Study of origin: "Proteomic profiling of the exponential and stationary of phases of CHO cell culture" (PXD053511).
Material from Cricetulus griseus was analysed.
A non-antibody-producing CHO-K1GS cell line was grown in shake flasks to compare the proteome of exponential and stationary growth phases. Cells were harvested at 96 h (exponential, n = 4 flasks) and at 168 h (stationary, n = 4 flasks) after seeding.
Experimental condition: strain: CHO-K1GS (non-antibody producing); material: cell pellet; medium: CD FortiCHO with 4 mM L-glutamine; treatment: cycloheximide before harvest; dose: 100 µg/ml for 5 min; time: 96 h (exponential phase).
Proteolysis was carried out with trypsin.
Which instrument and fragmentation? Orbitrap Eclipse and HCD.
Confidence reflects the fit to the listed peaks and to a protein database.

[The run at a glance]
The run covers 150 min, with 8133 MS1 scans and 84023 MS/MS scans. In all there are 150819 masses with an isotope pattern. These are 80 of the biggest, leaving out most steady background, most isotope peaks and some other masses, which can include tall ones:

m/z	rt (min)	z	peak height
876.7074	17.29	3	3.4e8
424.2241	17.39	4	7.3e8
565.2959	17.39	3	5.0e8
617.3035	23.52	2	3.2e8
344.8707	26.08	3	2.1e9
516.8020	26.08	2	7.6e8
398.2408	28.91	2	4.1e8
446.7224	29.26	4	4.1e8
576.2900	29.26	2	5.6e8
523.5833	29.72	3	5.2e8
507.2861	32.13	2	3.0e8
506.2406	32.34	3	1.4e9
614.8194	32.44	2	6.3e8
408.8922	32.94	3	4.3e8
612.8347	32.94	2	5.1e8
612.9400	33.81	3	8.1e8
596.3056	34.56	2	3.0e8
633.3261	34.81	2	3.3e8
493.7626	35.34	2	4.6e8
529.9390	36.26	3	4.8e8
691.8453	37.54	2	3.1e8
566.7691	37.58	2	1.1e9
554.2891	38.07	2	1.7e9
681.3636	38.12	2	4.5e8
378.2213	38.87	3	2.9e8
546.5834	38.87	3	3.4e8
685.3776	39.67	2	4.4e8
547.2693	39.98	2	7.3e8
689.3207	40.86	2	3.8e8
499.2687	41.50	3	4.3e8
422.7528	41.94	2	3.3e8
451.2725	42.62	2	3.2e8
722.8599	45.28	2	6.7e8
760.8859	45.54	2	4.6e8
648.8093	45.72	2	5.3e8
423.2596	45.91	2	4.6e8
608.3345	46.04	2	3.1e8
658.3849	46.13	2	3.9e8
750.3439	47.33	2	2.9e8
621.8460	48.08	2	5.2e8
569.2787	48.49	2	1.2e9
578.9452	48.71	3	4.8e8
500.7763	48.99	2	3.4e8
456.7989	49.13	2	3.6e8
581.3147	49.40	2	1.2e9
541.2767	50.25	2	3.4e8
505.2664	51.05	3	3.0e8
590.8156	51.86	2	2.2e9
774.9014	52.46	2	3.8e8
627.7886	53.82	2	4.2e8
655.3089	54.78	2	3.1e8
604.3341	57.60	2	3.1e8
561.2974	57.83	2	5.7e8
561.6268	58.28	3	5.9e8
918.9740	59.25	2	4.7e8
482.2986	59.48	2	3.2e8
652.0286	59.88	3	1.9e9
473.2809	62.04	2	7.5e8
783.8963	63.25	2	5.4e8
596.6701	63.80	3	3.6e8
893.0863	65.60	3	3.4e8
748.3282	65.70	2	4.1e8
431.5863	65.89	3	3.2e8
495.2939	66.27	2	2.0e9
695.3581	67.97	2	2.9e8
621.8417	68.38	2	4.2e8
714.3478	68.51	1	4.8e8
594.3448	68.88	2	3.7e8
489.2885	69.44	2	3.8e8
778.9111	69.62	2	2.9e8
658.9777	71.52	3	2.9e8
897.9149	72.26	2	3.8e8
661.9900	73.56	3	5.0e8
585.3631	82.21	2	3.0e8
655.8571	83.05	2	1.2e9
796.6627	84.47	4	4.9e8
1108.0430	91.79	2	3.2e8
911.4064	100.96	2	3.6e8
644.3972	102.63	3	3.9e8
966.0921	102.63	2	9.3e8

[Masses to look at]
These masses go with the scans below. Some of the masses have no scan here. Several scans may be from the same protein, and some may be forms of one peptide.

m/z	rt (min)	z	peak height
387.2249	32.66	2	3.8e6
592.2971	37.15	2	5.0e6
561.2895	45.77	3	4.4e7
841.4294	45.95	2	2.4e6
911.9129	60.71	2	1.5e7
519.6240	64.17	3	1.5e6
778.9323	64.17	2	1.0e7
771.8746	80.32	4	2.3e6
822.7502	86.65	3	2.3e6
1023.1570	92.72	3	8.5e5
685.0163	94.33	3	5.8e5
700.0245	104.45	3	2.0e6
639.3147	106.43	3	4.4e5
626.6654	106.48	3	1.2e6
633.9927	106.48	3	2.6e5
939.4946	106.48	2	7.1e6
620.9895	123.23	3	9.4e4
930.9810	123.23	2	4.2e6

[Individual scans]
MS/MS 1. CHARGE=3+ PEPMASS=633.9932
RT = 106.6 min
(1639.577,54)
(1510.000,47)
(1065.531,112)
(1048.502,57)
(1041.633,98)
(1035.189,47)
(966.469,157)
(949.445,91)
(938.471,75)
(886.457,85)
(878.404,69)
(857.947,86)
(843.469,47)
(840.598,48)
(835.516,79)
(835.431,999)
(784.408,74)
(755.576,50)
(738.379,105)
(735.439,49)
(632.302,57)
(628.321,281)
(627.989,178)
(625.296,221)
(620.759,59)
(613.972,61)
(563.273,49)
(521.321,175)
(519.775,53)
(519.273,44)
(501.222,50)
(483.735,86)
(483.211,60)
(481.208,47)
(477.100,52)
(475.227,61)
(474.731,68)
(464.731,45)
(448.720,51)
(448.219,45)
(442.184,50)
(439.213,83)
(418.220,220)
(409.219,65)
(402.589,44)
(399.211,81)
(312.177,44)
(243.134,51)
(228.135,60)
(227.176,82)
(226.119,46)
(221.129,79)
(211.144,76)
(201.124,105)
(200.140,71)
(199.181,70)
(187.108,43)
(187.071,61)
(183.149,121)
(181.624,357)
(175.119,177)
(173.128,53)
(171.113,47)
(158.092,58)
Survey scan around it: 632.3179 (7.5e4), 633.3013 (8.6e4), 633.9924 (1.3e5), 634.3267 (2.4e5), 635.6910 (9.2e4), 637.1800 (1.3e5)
Interpretation: QGFGELLQAVPLTDSFR with a sodium ion in place of a proton (+21.982 Da) (unlocalised)
Conf.: very likely, 90%
Protein: DNA repair nuclease/redox regulator APEX1 (APE, Q9Z2J2)
Peak labels:
mz,ion
158.092,a2
171.113,internal AV
175.119,y1
183.149,internal PL-CO
199.181,internal LL-CO
211.144,internal PL
227.176,internal LL
409.219,y3
418.220,y7 2+
625.296,y5
627.989,parent-H2O 3+
628.321,parent-NH3 3+
738.379,y6
784.408,y14 2+
835.431,y7
857.947,y15 2+
878.404,b8-NH3
886.457,y16 2+
938.471,a9
949.445,b9-NH3
966.469,b9
1048.502,b10-NH3
1065.531,b10

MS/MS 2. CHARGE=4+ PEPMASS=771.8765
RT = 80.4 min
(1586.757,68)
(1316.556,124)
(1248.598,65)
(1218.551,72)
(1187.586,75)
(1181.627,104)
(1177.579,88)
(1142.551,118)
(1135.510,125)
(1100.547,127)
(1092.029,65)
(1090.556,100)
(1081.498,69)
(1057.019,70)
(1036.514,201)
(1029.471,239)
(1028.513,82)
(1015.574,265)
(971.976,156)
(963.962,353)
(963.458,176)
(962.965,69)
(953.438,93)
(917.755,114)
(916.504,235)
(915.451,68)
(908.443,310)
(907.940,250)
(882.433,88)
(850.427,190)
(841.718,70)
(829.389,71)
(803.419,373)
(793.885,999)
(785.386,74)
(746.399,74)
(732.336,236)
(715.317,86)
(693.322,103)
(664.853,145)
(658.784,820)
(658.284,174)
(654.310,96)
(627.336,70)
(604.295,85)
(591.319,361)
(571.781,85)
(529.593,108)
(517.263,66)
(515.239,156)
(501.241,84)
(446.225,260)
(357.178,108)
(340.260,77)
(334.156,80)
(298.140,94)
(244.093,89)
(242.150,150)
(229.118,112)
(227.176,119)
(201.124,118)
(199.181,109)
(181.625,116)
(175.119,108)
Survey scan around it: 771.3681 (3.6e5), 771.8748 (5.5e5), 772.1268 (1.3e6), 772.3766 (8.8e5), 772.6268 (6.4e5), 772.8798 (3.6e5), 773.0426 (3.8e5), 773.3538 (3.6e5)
Interpretation: C[+57.0215]SENKLPAELQDLPGLTHQYWSAPSDK
Conf.: near certain, 99%
Protein: DNA repair nuclease/redox regulator APEX1 (APE, Q9Z2J2)
Peak labels:
mz,ion
298.140,internal PAE
357.178,internal LQD
446.225,y4
515.239,b9 2+
517.263,y5
529.593,y14 3+
571.781,b10 2+
604.295,y6
654.310,internal PAELQD
693.322,b12 2+
732.336,b6
793.885,y14 2+
829.389,b7
850.427,y15 2+
907.940,y16 2+
908.443,y16 2+ iso1
953.438,y8
962.965,y17-H2O 2+
963.458,y17-NH3 2+
963.962,y17-NH3 2+ iso1
971.976,y17 2+
1028.513,y18 2+
1029.471,b9
1081.498,y9
1142.551,b10
1218.551,y10
1586.757,y14

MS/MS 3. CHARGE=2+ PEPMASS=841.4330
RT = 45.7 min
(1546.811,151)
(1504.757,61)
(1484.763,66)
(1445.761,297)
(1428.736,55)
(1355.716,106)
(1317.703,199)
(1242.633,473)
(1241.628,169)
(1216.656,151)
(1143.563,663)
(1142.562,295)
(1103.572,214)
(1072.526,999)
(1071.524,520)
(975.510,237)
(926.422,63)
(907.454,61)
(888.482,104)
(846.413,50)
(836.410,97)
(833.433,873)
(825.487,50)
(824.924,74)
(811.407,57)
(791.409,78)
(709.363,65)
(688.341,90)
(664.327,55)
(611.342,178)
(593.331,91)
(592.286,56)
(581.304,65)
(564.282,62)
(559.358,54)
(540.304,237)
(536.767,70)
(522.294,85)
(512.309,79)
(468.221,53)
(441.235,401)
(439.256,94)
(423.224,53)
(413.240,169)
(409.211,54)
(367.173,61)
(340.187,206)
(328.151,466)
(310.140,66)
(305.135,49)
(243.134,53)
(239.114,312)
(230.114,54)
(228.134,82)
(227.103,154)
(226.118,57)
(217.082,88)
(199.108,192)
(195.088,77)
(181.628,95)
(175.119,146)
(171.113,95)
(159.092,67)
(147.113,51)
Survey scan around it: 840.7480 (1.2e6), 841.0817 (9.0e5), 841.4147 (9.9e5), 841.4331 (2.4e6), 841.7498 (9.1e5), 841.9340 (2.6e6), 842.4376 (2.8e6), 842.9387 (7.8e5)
Interpretation: TPEIVAPQSAHAAFDK
Conf.: near certain, 99%
Protein: Sphingosine-1-phosphate lyase 1 (Sgpl1, A0A9J7F126)
Peak labels:
mz,ion
147.113,y1
171.113,a2
199.108,b2
310.140,b3-H2O
328.151,b3
340.187,internal PEI
367.173,internal SAHA
409.211,y3
413.240,a4
423.224,b4-H2O
439.256,internal PEIV
441.235,b4
512.309,a5
522.294,b5-H2O
540.304,b5
592.286,internal PQSAHA
593.331,b6-H2O
611.342,b6
688.341,y6
846.413,y8
1071.524,y10
1142.562,y11
1241.628,y12

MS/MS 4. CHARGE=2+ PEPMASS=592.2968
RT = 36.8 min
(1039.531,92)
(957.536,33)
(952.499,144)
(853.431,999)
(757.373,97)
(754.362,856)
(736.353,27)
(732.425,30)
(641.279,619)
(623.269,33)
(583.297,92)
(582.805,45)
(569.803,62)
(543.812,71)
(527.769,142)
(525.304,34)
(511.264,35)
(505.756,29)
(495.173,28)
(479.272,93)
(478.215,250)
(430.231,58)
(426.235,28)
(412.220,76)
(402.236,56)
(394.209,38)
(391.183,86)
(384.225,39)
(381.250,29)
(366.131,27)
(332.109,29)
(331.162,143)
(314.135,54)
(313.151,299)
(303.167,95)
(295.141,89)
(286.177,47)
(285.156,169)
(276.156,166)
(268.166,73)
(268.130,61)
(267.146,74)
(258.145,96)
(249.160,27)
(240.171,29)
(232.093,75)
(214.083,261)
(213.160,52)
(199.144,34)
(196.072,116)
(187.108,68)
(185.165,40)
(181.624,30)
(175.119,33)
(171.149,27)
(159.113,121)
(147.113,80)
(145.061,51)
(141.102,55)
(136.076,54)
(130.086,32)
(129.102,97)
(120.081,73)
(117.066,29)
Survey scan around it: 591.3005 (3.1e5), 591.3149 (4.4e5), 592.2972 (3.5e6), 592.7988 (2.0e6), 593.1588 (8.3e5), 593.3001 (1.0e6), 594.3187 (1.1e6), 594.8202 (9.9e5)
Interpretation: GSSVVLYSDEK
Conf.: near certain, 99%
Protein: Sphingosine-1-phosphate lyase 1 (Sgpl1, A0A9J7F126)
Peak labels:
mz,ion
117.066,a2
129.102,y1-H2O
130.086,y1-NH3
136.076,Imm-Y
145.061,b2
147.113,y1
159.113,internal SV-CO
171.149,internal VV-CO
185.165,internal VL-CO
187.108,internal SV
199.144,internal VV
213.160,internal VL
214.083,b3-H2O
232.093,b3
258.145,y2-H2O
268.166,internal SVV-H2O
276.156,y2
286.177,internal SVV
303.167,a4
313.151,b4-H2O
331.162,b4
332.109,internal SDE
366.131,internal YSD
391.183,y3
402.236,a5
412.220,b5-H2O
430.231,b5
478.215,y4
495.173,internal YSDE
511.264,y9-H2O 2+
525.304,b6-H2O
583.297,parent-H2O 2+
623.269,y5-H2O
641.279,y5
736.353,y6-H2O
754.362,y6
853.431,y7
952.499,y8
1039.531,y9

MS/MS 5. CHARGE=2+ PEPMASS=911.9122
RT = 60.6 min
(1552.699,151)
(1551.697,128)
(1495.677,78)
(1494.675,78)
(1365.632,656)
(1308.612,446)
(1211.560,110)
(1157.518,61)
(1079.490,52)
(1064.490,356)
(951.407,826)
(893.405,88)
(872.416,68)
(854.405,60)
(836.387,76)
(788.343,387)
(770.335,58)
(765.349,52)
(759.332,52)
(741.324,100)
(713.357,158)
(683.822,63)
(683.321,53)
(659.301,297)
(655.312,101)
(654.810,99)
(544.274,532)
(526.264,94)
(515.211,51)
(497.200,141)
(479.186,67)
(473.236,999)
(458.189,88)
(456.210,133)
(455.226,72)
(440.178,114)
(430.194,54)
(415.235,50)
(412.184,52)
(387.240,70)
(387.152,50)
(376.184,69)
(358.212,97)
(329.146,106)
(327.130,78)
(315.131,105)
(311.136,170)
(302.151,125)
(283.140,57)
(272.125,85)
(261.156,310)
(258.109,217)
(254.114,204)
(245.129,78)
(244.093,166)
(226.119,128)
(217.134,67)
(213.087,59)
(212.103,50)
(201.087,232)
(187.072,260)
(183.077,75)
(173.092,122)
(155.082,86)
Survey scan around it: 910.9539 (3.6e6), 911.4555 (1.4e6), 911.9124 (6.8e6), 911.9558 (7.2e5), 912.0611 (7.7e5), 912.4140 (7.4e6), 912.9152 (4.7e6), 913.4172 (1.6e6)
Interpretation: EAAGEGPFLYEDAPDNK
Conf.: near certain, 99%
Protein: DNA repair nuclease/redox regulator APEX1 (APE, Q9Z2J2)
Peak labels:
mz,ion
155.082,internal GP
173.092,a2
183.077,b2-H2O
187.072,internal GE
201.087,b2
213.087,internal PD
217.134,internal PF-CO
244.093,internal GEG
245.129,internal PF
254.114,b3-H2O
258.109,internal AGE
261.156,y2
272.125,b3
302.151,internal GPF
311.136,b4-H2O
315.131,internal AGEG
327.130,internal PDN
329.146,b4
358.212,internal PFL
376.184,y3
415.235,internal GPFL
430.194,a5
440.178,b5-H2O
455.226,y4-H2O
456.210,y4-NH3
458.189,b5
473.236,y4
497.200,b6-H2O
515.211,b6
526.264,y5-H2O
544.274,y5
654.810,y11 2+
655.312,y11 2+ iso1
659.301,y6
683.321,y12 2+
683.822,y12 2+ iso1
741.324,b8-H2O
759.332,b8
765.349,internal PFLYED
770.335,y7-H2O
788.343,y7
854.405,b9-H2O
872.416,b9
951.407,y8
1064.490,y9
1211.560,y10
1308.612,y11
1365.632,y12
1494.675,y13
1495.677,y13 iso1
1551.697,y14
1552.699,y14 iso1

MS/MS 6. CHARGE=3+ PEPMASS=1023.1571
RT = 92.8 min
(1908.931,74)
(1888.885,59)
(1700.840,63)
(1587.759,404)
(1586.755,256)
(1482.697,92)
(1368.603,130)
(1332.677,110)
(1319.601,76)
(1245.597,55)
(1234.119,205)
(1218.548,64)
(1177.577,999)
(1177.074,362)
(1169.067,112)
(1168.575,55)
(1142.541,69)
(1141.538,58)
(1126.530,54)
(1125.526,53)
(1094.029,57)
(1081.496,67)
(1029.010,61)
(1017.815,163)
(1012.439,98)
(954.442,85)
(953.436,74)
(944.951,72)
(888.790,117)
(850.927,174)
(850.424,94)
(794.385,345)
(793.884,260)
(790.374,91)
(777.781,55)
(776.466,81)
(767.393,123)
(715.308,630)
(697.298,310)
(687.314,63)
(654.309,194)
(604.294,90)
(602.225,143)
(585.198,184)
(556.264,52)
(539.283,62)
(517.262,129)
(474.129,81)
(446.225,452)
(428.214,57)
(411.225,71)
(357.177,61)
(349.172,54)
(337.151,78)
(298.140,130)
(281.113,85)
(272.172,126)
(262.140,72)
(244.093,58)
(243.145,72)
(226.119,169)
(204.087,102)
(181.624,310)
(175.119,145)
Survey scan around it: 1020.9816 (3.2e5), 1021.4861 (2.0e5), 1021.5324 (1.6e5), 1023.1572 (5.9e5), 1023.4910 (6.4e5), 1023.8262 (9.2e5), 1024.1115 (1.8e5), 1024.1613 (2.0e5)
Relative to scan 2, the neutral mass is about 17.03 Da lighter. Recurring here: scan 2's y5, y6, y8, y9, y10, y14, y14 2+ and y15 2+. Shifted by that mass: that scan's b6 to 715.308, b9 to 1012.439, b10 to 1125.526.
Interpretation: C[+39.9949]SENKLPAELQDLPGLTHQYWSAPSDK
Conf.: likely, 70%
Alternative assignments: anything else (long shot, 30%)
Protein: DNA repair nuclease/redox regulator APEX1 (APE, Q9Z2J2), if the peptide is right
Peak labels:
mz,ion
243.145,internal NK
244.093,internal EN
262.140,y2
298.140,internal PAE
349.172,y3
357.177,internal LQD
411.225,internal LPAE
428.214,y4-H2O
446.225,y4
474.129,b4
517.262,y5
539.283,internal PAELQ
585.198,b5-NH3
602.225,b5
604.294,y6
654.309,internal PAELQD
687.314,a6
697.298,b6-H2O
715.308,b6
790.374,y7
793.884,y14 2+
794.385,y14 2+ iso1
850.424,y15 2+
850.927,y15 2+ iso1
953.436,y8
954.442,y8 iso1
1012.439,b9
1081.496,y9
1125.526,b10
1126.530,b10 iso1
1177.074,y21 2+
1177.577,y21 2+ iso1
1218.548,y10
1319.601,y11
1368.603,b12
1586.755,y14
1587.759,y14 iso1

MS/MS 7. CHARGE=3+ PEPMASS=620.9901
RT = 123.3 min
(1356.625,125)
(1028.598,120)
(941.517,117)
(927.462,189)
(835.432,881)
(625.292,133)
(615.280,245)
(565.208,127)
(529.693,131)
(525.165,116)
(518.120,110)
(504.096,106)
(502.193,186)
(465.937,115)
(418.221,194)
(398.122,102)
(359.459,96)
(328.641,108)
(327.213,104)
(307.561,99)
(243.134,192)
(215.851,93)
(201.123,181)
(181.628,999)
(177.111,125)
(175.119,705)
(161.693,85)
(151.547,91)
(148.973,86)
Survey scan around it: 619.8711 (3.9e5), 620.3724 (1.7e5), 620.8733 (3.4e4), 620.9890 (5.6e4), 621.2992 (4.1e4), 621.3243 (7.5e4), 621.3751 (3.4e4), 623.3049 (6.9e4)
Against scan 1, this peptide measures about 39.01 Da lighter. Recurring here: scan 1's y1, y5, y7 and y7 2+. Shifted by that mass: scan 1's b9 to 927.462.
Interpretation: [-17.0265]-QGFGELLQAVPLTDSFR
Conf.: very likely, 90%
Protein: DNA repair nuclease/redox regulator APEX1 (APE, Q9Z2J2)
Peak labels:
mz,ion
175.119,y1
243.134,internal EL
418.221,y7 2+
502.193,b5
615.280,b6
625.292,y5
835.432,y7
927.462,b9

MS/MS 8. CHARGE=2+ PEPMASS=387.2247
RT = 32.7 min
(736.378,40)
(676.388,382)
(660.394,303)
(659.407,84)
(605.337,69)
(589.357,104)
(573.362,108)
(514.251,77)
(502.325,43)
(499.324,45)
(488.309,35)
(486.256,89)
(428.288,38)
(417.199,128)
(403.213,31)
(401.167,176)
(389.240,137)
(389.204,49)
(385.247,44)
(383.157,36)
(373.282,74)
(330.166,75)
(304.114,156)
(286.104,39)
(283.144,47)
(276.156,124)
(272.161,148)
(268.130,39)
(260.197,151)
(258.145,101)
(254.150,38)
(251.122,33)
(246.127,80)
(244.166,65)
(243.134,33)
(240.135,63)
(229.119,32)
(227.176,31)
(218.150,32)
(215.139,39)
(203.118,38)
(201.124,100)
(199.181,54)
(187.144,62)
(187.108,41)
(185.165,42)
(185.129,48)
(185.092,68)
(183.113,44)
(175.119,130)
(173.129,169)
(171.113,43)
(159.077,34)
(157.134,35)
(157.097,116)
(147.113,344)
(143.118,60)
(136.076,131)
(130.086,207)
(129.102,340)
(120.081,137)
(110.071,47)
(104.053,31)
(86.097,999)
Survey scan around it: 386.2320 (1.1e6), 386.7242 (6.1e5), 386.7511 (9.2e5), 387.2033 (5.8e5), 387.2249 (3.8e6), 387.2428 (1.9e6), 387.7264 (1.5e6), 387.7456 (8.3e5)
Interpretation: PSTDLLK
Conf.: near certain, 99%
Protein: Sphingosine-1-phosphate lyase 1 (Sgpl1, A0A9J7F126)
Peak labels:
mz,ion
86.097,Imm-L/I
129.102,y1-H2O
130.086,y1-NH3
147.113,y1
157.097,a2
185.092,b2
199.181,internal LL-CO
201.124,internal DL-CO
227.176,internal LL
229.119,internal DL
258.145,a3
260.197,y2
268.130,b3-H2O
286.104,internal STD-H2O
304.114,internal STD
330.166,internal TDL
373.282,y3
383.157,b4-H2O
401.167,b4
417.199,internal STDL
486.256,a5
488.309,y4
514.251,b5
589.357,y5
676.388,y6

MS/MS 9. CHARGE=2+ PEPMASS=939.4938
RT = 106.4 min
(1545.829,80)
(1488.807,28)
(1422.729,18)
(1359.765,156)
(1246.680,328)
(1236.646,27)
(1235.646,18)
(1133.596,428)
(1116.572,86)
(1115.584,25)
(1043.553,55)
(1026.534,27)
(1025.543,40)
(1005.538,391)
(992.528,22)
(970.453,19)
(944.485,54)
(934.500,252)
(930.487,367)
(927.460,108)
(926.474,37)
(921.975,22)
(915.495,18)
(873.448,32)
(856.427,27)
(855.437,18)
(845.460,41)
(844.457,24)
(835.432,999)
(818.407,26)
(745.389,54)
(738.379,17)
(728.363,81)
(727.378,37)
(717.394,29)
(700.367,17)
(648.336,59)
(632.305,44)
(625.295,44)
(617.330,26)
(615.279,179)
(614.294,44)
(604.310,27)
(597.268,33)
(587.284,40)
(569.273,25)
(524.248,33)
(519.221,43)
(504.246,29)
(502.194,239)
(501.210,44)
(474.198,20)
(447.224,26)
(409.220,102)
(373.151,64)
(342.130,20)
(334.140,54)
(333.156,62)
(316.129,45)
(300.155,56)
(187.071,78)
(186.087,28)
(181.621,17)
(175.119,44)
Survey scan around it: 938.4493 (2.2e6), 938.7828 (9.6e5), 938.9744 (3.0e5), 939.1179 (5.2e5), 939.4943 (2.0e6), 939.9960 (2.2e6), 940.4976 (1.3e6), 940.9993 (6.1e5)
Compared with scan 7, the neutral mass is about 17.02 Da heavier. Recurring here: that scan's y1, y5 and y7. Moved by the same mass: scan 7's b5 to 519.221, b6 to 632.305, b9 to 944.485.
Interpretation: QGFGELLQAVPLTDSFR
Conf.: near certain, 99%
Protein: DNA repair nuclease/redox regulator APEX1 (APE, Q9Z2J2)
Peak labels:
mz,ion
175.119,y1
186.087,b2
187.071,internal GE
300.155,internal GEL
316.129,b3-NH3
333.156,b3
334.140,internal FGE
373.151,b4-NH3
409.220,y3
447.224,internal FGEL
501.210,b5-H2O
502.194,b5-NH3
519.221,b5
524.248,y4
604.310,a6
614.294,b6-H2O
615.279,b6-NH3
625.295,y5
632.305,b6
717.394,a7
727.378,b7-H2O
728.363,b7-NH3
738.379,y6
745.389,b7
818.407,y7-NH3
835.432,y7
855.437,b8-H2O
856.427,b8-NH3
873.448,b8
926.474,b9-H2O
927.460,b9-NH3
930.487,parent-H2O 2+
934.500,y8
944.485,b9
1005.538,y9
1025.543,b10-H2O
1026.534,b10-NH3
1043.553,b10
1115.584,y10-H2O
1116.572,y10-NH3
1133.596,y10
1246.680,y11
1359.765,y12
1488.807,y13
1545.829,y14

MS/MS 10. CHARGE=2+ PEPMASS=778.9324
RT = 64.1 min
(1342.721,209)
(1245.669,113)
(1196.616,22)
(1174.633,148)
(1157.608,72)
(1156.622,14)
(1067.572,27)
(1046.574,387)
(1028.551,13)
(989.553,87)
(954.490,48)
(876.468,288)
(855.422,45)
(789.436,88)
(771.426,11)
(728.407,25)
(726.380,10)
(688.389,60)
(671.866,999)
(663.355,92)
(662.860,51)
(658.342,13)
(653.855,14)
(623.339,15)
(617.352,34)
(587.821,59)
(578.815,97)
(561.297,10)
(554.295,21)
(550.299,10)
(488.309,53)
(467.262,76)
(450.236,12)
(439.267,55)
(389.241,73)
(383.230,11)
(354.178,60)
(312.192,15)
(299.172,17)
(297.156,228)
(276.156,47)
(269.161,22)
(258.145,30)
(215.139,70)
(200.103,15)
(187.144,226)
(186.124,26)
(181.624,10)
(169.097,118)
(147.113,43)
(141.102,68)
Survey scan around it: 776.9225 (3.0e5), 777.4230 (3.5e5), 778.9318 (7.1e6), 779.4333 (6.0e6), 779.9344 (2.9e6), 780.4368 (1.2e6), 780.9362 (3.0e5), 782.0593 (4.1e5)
Interpretation: TLPAQGLSTAEVLEK
Conf.: near certain, 99%
Protein: Sphingosine-1-phosphate lyase 1 (Sgpl1, A0A9J7F126)
Peak labels:
mz,ion
141.102,internal PA-CO
147.113,y1
169.097,internal PA
187.144,a2
200.103,internal AQ
215.139,b2
258.145,y2-H2O
276.156,y2
297.156,internal PAQ
299.172,internal QGL
312.192,b3
354.178,internal PAQG
383.230,b4
389.241,y3
467.262,internal PAQGL
488.309,y4
550.299,b6-H2O
554.295,internal PAQGLS
578.815,y11-H2O 2+
587.821,y11 2+
617.352,y5
623.339,y12 2+
662.860,y13-H2O 2+
663.355,y13-NH3 2+
671.866,y13 2+
688.389,y6
728.407,y14 2+
771.426,y7-H2O
789.436,y7
876.468,y8
989.553,y9
1046.574,y10
1156.622,y11-H2O
1157.608,y11-NH3
1174.633,y11
1245.669,y12
1342.721,y13

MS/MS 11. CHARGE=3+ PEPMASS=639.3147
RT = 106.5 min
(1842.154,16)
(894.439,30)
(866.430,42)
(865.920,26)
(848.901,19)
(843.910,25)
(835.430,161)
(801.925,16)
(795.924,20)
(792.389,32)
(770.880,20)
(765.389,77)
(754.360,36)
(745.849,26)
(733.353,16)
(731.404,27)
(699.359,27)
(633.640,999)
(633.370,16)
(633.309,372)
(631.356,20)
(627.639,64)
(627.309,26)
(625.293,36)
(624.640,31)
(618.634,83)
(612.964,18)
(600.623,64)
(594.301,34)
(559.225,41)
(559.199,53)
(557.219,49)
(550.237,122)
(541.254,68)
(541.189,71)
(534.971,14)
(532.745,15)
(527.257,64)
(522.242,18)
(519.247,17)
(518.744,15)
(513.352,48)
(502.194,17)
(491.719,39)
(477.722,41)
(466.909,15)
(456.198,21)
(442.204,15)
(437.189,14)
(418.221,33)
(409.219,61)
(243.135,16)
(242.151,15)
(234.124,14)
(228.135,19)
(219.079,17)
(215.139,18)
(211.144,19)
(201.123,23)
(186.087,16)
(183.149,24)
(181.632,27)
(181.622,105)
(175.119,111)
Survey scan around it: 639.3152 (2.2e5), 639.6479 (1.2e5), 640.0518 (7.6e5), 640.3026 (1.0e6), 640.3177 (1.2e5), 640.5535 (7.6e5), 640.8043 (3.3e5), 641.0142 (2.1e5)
Interpretation: unknown

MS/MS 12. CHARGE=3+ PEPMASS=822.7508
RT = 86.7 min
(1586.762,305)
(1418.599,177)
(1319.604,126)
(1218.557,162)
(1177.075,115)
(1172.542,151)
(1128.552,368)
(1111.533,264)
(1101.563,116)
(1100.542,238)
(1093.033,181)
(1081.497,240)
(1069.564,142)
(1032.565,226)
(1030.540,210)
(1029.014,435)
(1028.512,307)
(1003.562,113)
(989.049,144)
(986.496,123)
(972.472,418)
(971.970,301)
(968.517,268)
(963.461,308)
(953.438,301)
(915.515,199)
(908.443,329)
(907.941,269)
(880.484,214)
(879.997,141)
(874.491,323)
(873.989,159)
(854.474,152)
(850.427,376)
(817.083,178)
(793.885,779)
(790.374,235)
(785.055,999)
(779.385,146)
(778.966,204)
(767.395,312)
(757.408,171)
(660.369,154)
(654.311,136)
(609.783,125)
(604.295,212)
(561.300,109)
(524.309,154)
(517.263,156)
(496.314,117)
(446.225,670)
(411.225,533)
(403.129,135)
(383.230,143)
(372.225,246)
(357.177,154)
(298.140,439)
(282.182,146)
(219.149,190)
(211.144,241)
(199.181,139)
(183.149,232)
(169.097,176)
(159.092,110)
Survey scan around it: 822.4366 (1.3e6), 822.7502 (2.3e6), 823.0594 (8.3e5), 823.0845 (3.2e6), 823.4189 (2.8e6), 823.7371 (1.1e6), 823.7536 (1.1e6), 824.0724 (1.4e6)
Compared with scan 2, this peptide measures about 618.25 Da lighter. Shared peaks include scan 2's y9, y10, y14, y14 2+, y15 2+, y16 2+, y17 2+ and y18 2+. Shifted by that mass: that scan's b7 to 211.144 (b2 here), b9 to 411.225 (b4 here), b10 to 524.309 (b5 here).
Interpretation: LPAELQDLPGLTHQYWSAPSDK
Conf.: near certain, 99%
Protein: DNA repair nuclease/redox regulator APEX1 (APE, Q9Z2J2)
Peak labels:
mz,ion
159.092,Imm-W
169.097,internal PA
183.149,a2
211.144,b2
282.182,b3
298.140,internal PAE
357.177,internal LQD
383.230,a4
411.225,b4
446.225,y4
496.314,a5
517.263,y5
524.309,b5
604.295,y6
609.783,y10 2+
654.311,internal PAELQD
757.408,b14 2+
767.395,b7
785.055,y21 3+
790.374,y7
793.885,y14 2+
850.427,y15 2+
880.484,b8
907.941,y16 2+
908.443,y16 2+ iso1
953.438,y8
963.461,y17-NH3 2+
971.970,y17 2+
972.472,y17 2+ iso1
1028.512,y18 2+
1029.014,y18 2+ iso1
1081.497,y9
1093.033,y19 2+
1128.552,y20 2+
1177.075,y21 2+
1218.557,y10
1319.604,y11
1586.762,y14

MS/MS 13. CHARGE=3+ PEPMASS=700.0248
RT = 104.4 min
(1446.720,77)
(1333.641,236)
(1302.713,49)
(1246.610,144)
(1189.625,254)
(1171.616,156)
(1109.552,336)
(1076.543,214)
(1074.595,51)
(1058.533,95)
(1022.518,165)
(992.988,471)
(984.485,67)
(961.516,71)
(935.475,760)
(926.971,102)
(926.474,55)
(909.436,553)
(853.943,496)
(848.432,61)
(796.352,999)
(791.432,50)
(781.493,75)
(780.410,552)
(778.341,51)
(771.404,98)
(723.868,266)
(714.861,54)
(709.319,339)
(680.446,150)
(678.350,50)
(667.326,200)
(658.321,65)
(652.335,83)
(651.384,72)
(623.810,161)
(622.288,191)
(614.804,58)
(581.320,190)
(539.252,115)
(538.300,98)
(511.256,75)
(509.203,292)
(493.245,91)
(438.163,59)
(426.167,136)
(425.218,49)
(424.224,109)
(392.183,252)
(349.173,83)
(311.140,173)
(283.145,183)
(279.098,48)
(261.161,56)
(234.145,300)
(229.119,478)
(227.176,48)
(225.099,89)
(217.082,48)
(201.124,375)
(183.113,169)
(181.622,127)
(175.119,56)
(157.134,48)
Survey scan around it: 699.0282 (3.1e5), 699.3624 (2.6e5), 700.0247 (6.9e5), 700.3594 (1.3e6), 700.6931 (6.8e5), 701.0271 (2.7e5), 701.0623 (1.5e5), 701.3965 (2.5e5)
Interpretation: LDYFLLSHSLLSSLC[+57.0215]DSK
Conf.: near certain, 99%
Protein: DNA repair nuclease/redox regulator APEX1 (APE, Q9Z2J2)
Peak labels:
mz,ion
201.124,a2
225.099,internal SH
227.176,internal LL
229.119,b2
234.145,y2
261.161,internal FL
279.098,internal DY
283.145,internal YF-CO
311.140,internal YF
349.173,y3
392.183,b3
424.224,internal YFL
425.218,internal LSHS
426.167,internal DYF
509.203,y4
511.256,a4
539.252,b4
614.804,y11-H2O 2+
622.288,y5
623.810,y11 2+
652.335,b5
658.321,y12-H2O 2+
667.326,y12 2+
709.319,y6
714.861,y13-H2O 2+
723.868,y13 2+
771.404,y14-H2O 2+
778.341,y7-H2O
780.410,y14 2+
796.352,y7
853.943,y15 2+
909.436,y8
926.474,y16-H2O 2+
926.971,y16-NH3 2+
935.475,y16 2+
984.485,y17-NH3 2+
992.988,y17 2+
1022.518,y9
1058.533,b9-H2O
1076.543,b9
1109.552,y10
1171.616,b10-H2O
1189.625,b10
1246.610,y11
1302.713,b11
1333.641,y12
1446.720,y13

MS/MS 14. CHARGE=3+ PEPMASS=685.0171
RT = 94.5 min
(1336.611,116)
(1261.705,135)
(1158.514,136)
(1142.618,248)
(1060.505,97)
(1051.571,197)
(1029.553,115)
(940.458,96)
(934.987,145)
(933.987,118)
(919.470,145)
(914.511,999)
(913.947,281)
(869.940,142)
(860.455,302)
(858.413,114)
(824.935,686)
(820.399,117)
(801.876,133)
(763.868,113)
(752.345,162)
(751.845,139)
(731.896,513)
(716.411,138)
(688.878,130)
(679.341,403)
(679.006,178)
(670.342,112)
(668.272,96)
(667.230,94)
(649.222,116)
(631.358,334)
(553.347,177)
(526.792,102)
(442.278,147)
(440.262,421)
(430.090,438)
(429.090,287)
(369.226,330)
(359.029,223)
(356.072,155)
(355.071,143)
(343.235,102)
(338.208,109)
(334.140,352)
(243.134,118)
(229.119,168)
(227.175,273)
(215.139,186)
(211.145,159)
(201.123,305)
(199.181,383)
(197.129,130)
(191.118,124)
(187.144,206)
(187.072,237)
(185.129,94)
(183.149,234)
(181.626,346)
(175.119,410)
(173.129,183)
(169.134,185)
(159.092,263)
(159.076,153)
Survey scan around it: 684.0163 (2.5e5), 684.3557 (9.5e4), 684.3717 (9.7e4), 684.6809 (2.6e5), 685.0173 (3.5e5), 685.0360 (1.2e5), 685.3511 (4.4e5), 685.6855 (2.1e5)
Interpretation: GEFAWSNPLHPDIFPGLR
Conf.: near certain, 99%
Protein: Sphingosine-1-phosphate lyase 1 (Sgpl1, A0A9J7F126)
Peak labels:
mz,ion
159.076,a2
159.092,Imm-W
175.119,y1
187.072,b2
334.140,b3
442.278,y4
631.358,y11 2+
679.006,parent-H2O 3+
679.341,parent-NH3 3+
731.896,y13 2+
824.935,y14 2+
860.455,y15 2+
914.511,y8
933.987,y16 2+
1051.571,y9
1261.705,y11

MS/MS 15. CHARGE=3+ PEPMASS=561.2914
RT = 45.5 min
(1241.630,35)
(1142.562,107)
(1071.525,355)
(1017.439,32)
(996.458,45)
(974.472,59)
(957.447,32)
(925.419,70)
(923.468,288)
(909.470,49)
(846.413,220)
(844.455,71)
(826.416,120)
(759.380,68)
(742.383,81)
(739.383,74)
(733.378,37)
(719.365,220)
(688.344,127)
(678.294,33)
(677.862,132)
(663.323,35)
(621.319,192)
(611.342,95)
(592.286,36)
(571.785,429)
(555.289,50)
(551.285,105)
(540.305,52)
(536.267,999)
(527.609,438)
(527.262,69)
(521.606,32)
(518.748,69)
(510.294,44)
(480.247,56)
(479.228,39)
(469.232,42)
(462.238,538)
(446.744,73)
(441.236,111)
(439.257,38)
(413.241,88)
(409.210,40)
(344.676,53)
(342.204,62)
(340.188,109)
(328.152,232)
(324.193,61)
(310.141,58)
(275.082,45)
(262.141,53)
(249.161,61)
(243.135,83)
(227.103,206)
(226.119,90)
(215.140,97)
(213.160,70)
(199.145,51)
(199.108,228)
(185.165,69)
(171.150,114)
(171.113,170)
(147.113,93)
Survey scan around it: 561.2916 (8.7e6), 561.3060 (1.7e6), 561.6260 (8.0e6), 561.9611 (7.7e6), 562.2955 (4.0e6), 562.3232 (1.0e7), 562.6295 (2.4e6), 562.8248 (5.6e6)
The same neutral mass as scan 3, in a different charge state and at about the same time. Recurring here: that scan's b6, y1, y3, y6, y8, y10, y11 and y12.
Interpretation: TPEIVAPQSAHAAFDK
Conf.: near certain, 99%
Protein: Sphingosine-1-phosphate lyase 1 (Sgpl1, A0A9J7F126)
Peak labels:
mz,ion
147.113,y1
171.113,a2
185.165,internal IV-CO
199.108,b2
213.160,internal IV
215.140,internal EI-CO
226.119,internal PQ
227.103,internal PE
243.135,internal EI
262.141,y2
310.141,b3-H2O
324.193,internal EIV-H2O
328.152,b3
340.188,internal PEI
342.204,internal EIV
344.676,y6 2+
409.210,y3
413.241,a4
439.257,internal PEIV
441.236,b4
462.238,y4-H2O
479.228,y9-NH3 2+
480.247,y4
510.294,internal PEIVA
527.262,y10-H2O 2+
527.609,y15 3+
536.267,y10 2+
540.305,b5
551.285,y5
555.289,parent-H2O 3+
571.785,y11 2+
592.286,internal PQSAHA
611.342,b6
621.319,y12 2+
677.862,y13 2+
688.344,y6
733.378,y14-H2O 2+
742.383,y14 2+
759.380,y7
846.413,y8
957.447,y9-NH3
974.472,y9
1071.525,y10
1142.562,y11
1241.630,y12

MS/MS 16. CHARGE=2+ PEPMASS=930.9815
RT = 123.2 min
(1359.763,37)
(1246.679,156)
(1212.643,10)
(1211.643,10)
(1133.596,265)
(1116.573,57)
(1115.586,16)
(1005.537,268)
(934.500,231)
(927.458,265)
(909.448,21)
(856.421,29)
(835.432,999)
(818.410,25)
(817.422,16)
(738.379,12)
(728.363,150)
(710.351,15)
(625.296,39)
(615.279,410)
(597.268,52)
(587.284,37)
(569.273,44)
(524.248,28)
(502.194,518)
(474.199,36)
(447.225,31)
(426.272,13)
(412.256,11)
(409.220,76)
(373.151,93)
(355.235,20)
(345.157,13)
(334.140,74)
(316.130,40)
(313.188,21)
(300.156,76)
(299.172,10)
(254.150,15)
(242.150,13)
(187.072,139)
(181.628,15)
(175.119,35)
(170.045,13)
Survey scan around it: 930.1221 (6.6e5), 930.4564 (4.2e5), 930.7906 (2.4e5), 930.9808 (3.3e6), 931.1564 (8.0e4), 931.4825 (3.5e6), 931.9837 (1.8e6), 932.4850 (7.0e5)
The same neutral mass as scan 7, at another charge and at about the same time. Shared peaks include that scan's b5, b6, b9, y1, y5 and y7.
Interpretation: [-17.0265]-QGFGELLQAVPLTDSFR
Conf.: near certain, 99%
Protein: DNA repair nuclease/redox regulator APEX1 (APE, Q9Z2J2)
Peak labels:
mz,ion
175.119,y1
187.072,internal GE
242.150,internal LQ
299.172,internal QAV
300.156,internal GEL
313.188,internal LQA
316.130,b3
334.140,internal FGE
345.157,a4
355.235,internal LLQ
373.151,b4
409.220,y3
412.256,internal LQAV
426.272,internal LLQA
447.225,internal FGEL
474.199,a5
502.194,b5
524.248,y4
587.284,a6
597.268,b6-H2O
615.279,b6
625.296,y5
710.351,b7-H2O
728.363,b7
738.379,y6
817.422,y7-H2O
818.410,y7-NH3
835.432,y7
856.421,b8
909.448,b9-H2O
927.458,b9
934.500,y8
1005.537,y9
1115.586,y10-H2O
1116.573,y10-NH3
1133.596,y10
1246.679,y11
1359.763,y12

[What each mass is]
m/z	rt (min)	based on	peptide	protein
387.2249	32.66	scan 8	PSTDLLK	Sgpl1
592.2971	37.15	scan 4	GSSVVLYSDEK	Sgpl1
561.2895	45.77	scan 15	TPEIVAPQSAHAAFDK	Sgpl1
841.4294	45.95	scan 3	TPEIVAPQSAHAAFDK	Sgpl1
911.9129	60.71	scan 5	EAAGEGPFLYEDAPDNK	APE
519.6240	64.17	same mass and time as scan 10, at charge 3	TLPAQGLSTAEVLEK	Sgpl1
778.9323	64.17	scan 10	TLPAQGLSTAEVLEK	Sgpl1
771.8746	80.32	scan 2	C[+57.0215]SENKLPAELQDLPGLTHQYWSAPSDK	APE
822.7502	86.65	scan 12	LPAELQDLPGLTHQYWSAPSDK	APE
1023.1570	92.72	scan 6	C[+39.9949]SENKLPAELQDLPGLTHQYWSAPSDK (uncertain)	APE, if the peptide is right
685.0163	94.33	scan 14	GEFAWSNPLHPDIFPGLR	Sgpl1
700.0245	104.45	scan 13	LDYFLLSHSLLSSLC[+57.0215]DSK	APE
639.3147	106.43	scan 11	not assigned	-
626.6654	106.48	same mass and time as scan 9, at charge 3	QGFGELLQAVPLTDSFR	APE
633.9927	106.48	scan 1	QGFGELLQAVPLTDSFR and a sodium ion in place of a proton (+21.982 Da), position not fixed by the fragments	APE
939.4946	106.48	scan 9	QGFGELLQAVPLTDSFR	APE
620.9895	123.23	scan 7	[-17.0265]-QGFGELLQAVPLTDSFR	APE
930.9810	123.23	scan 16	[-17.0265]-QGFGELLQAVPLTDSFR	APE

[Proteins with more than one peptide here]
- Scans 1, 2, 5, 7, 9, 12, 13 and 16: 5 peptides of DNA repair nuclease/redox regulator APEX1 (APE, Q9Z2J2). These scans cover residues 35-51, 98-124, 237-253 and 281-298 of its 317 residues. Scan 6 may belong here too.
- Scans 3, 4, 8, 10, 14 and 15: 5 peptides of Sphingosine-1-phosphate lyase 1 (Sgpl1, A0A9J7F126). These scans cover residues 2-8, 183-197, 233-250, 300-315 and 428-438 of its 636 residues.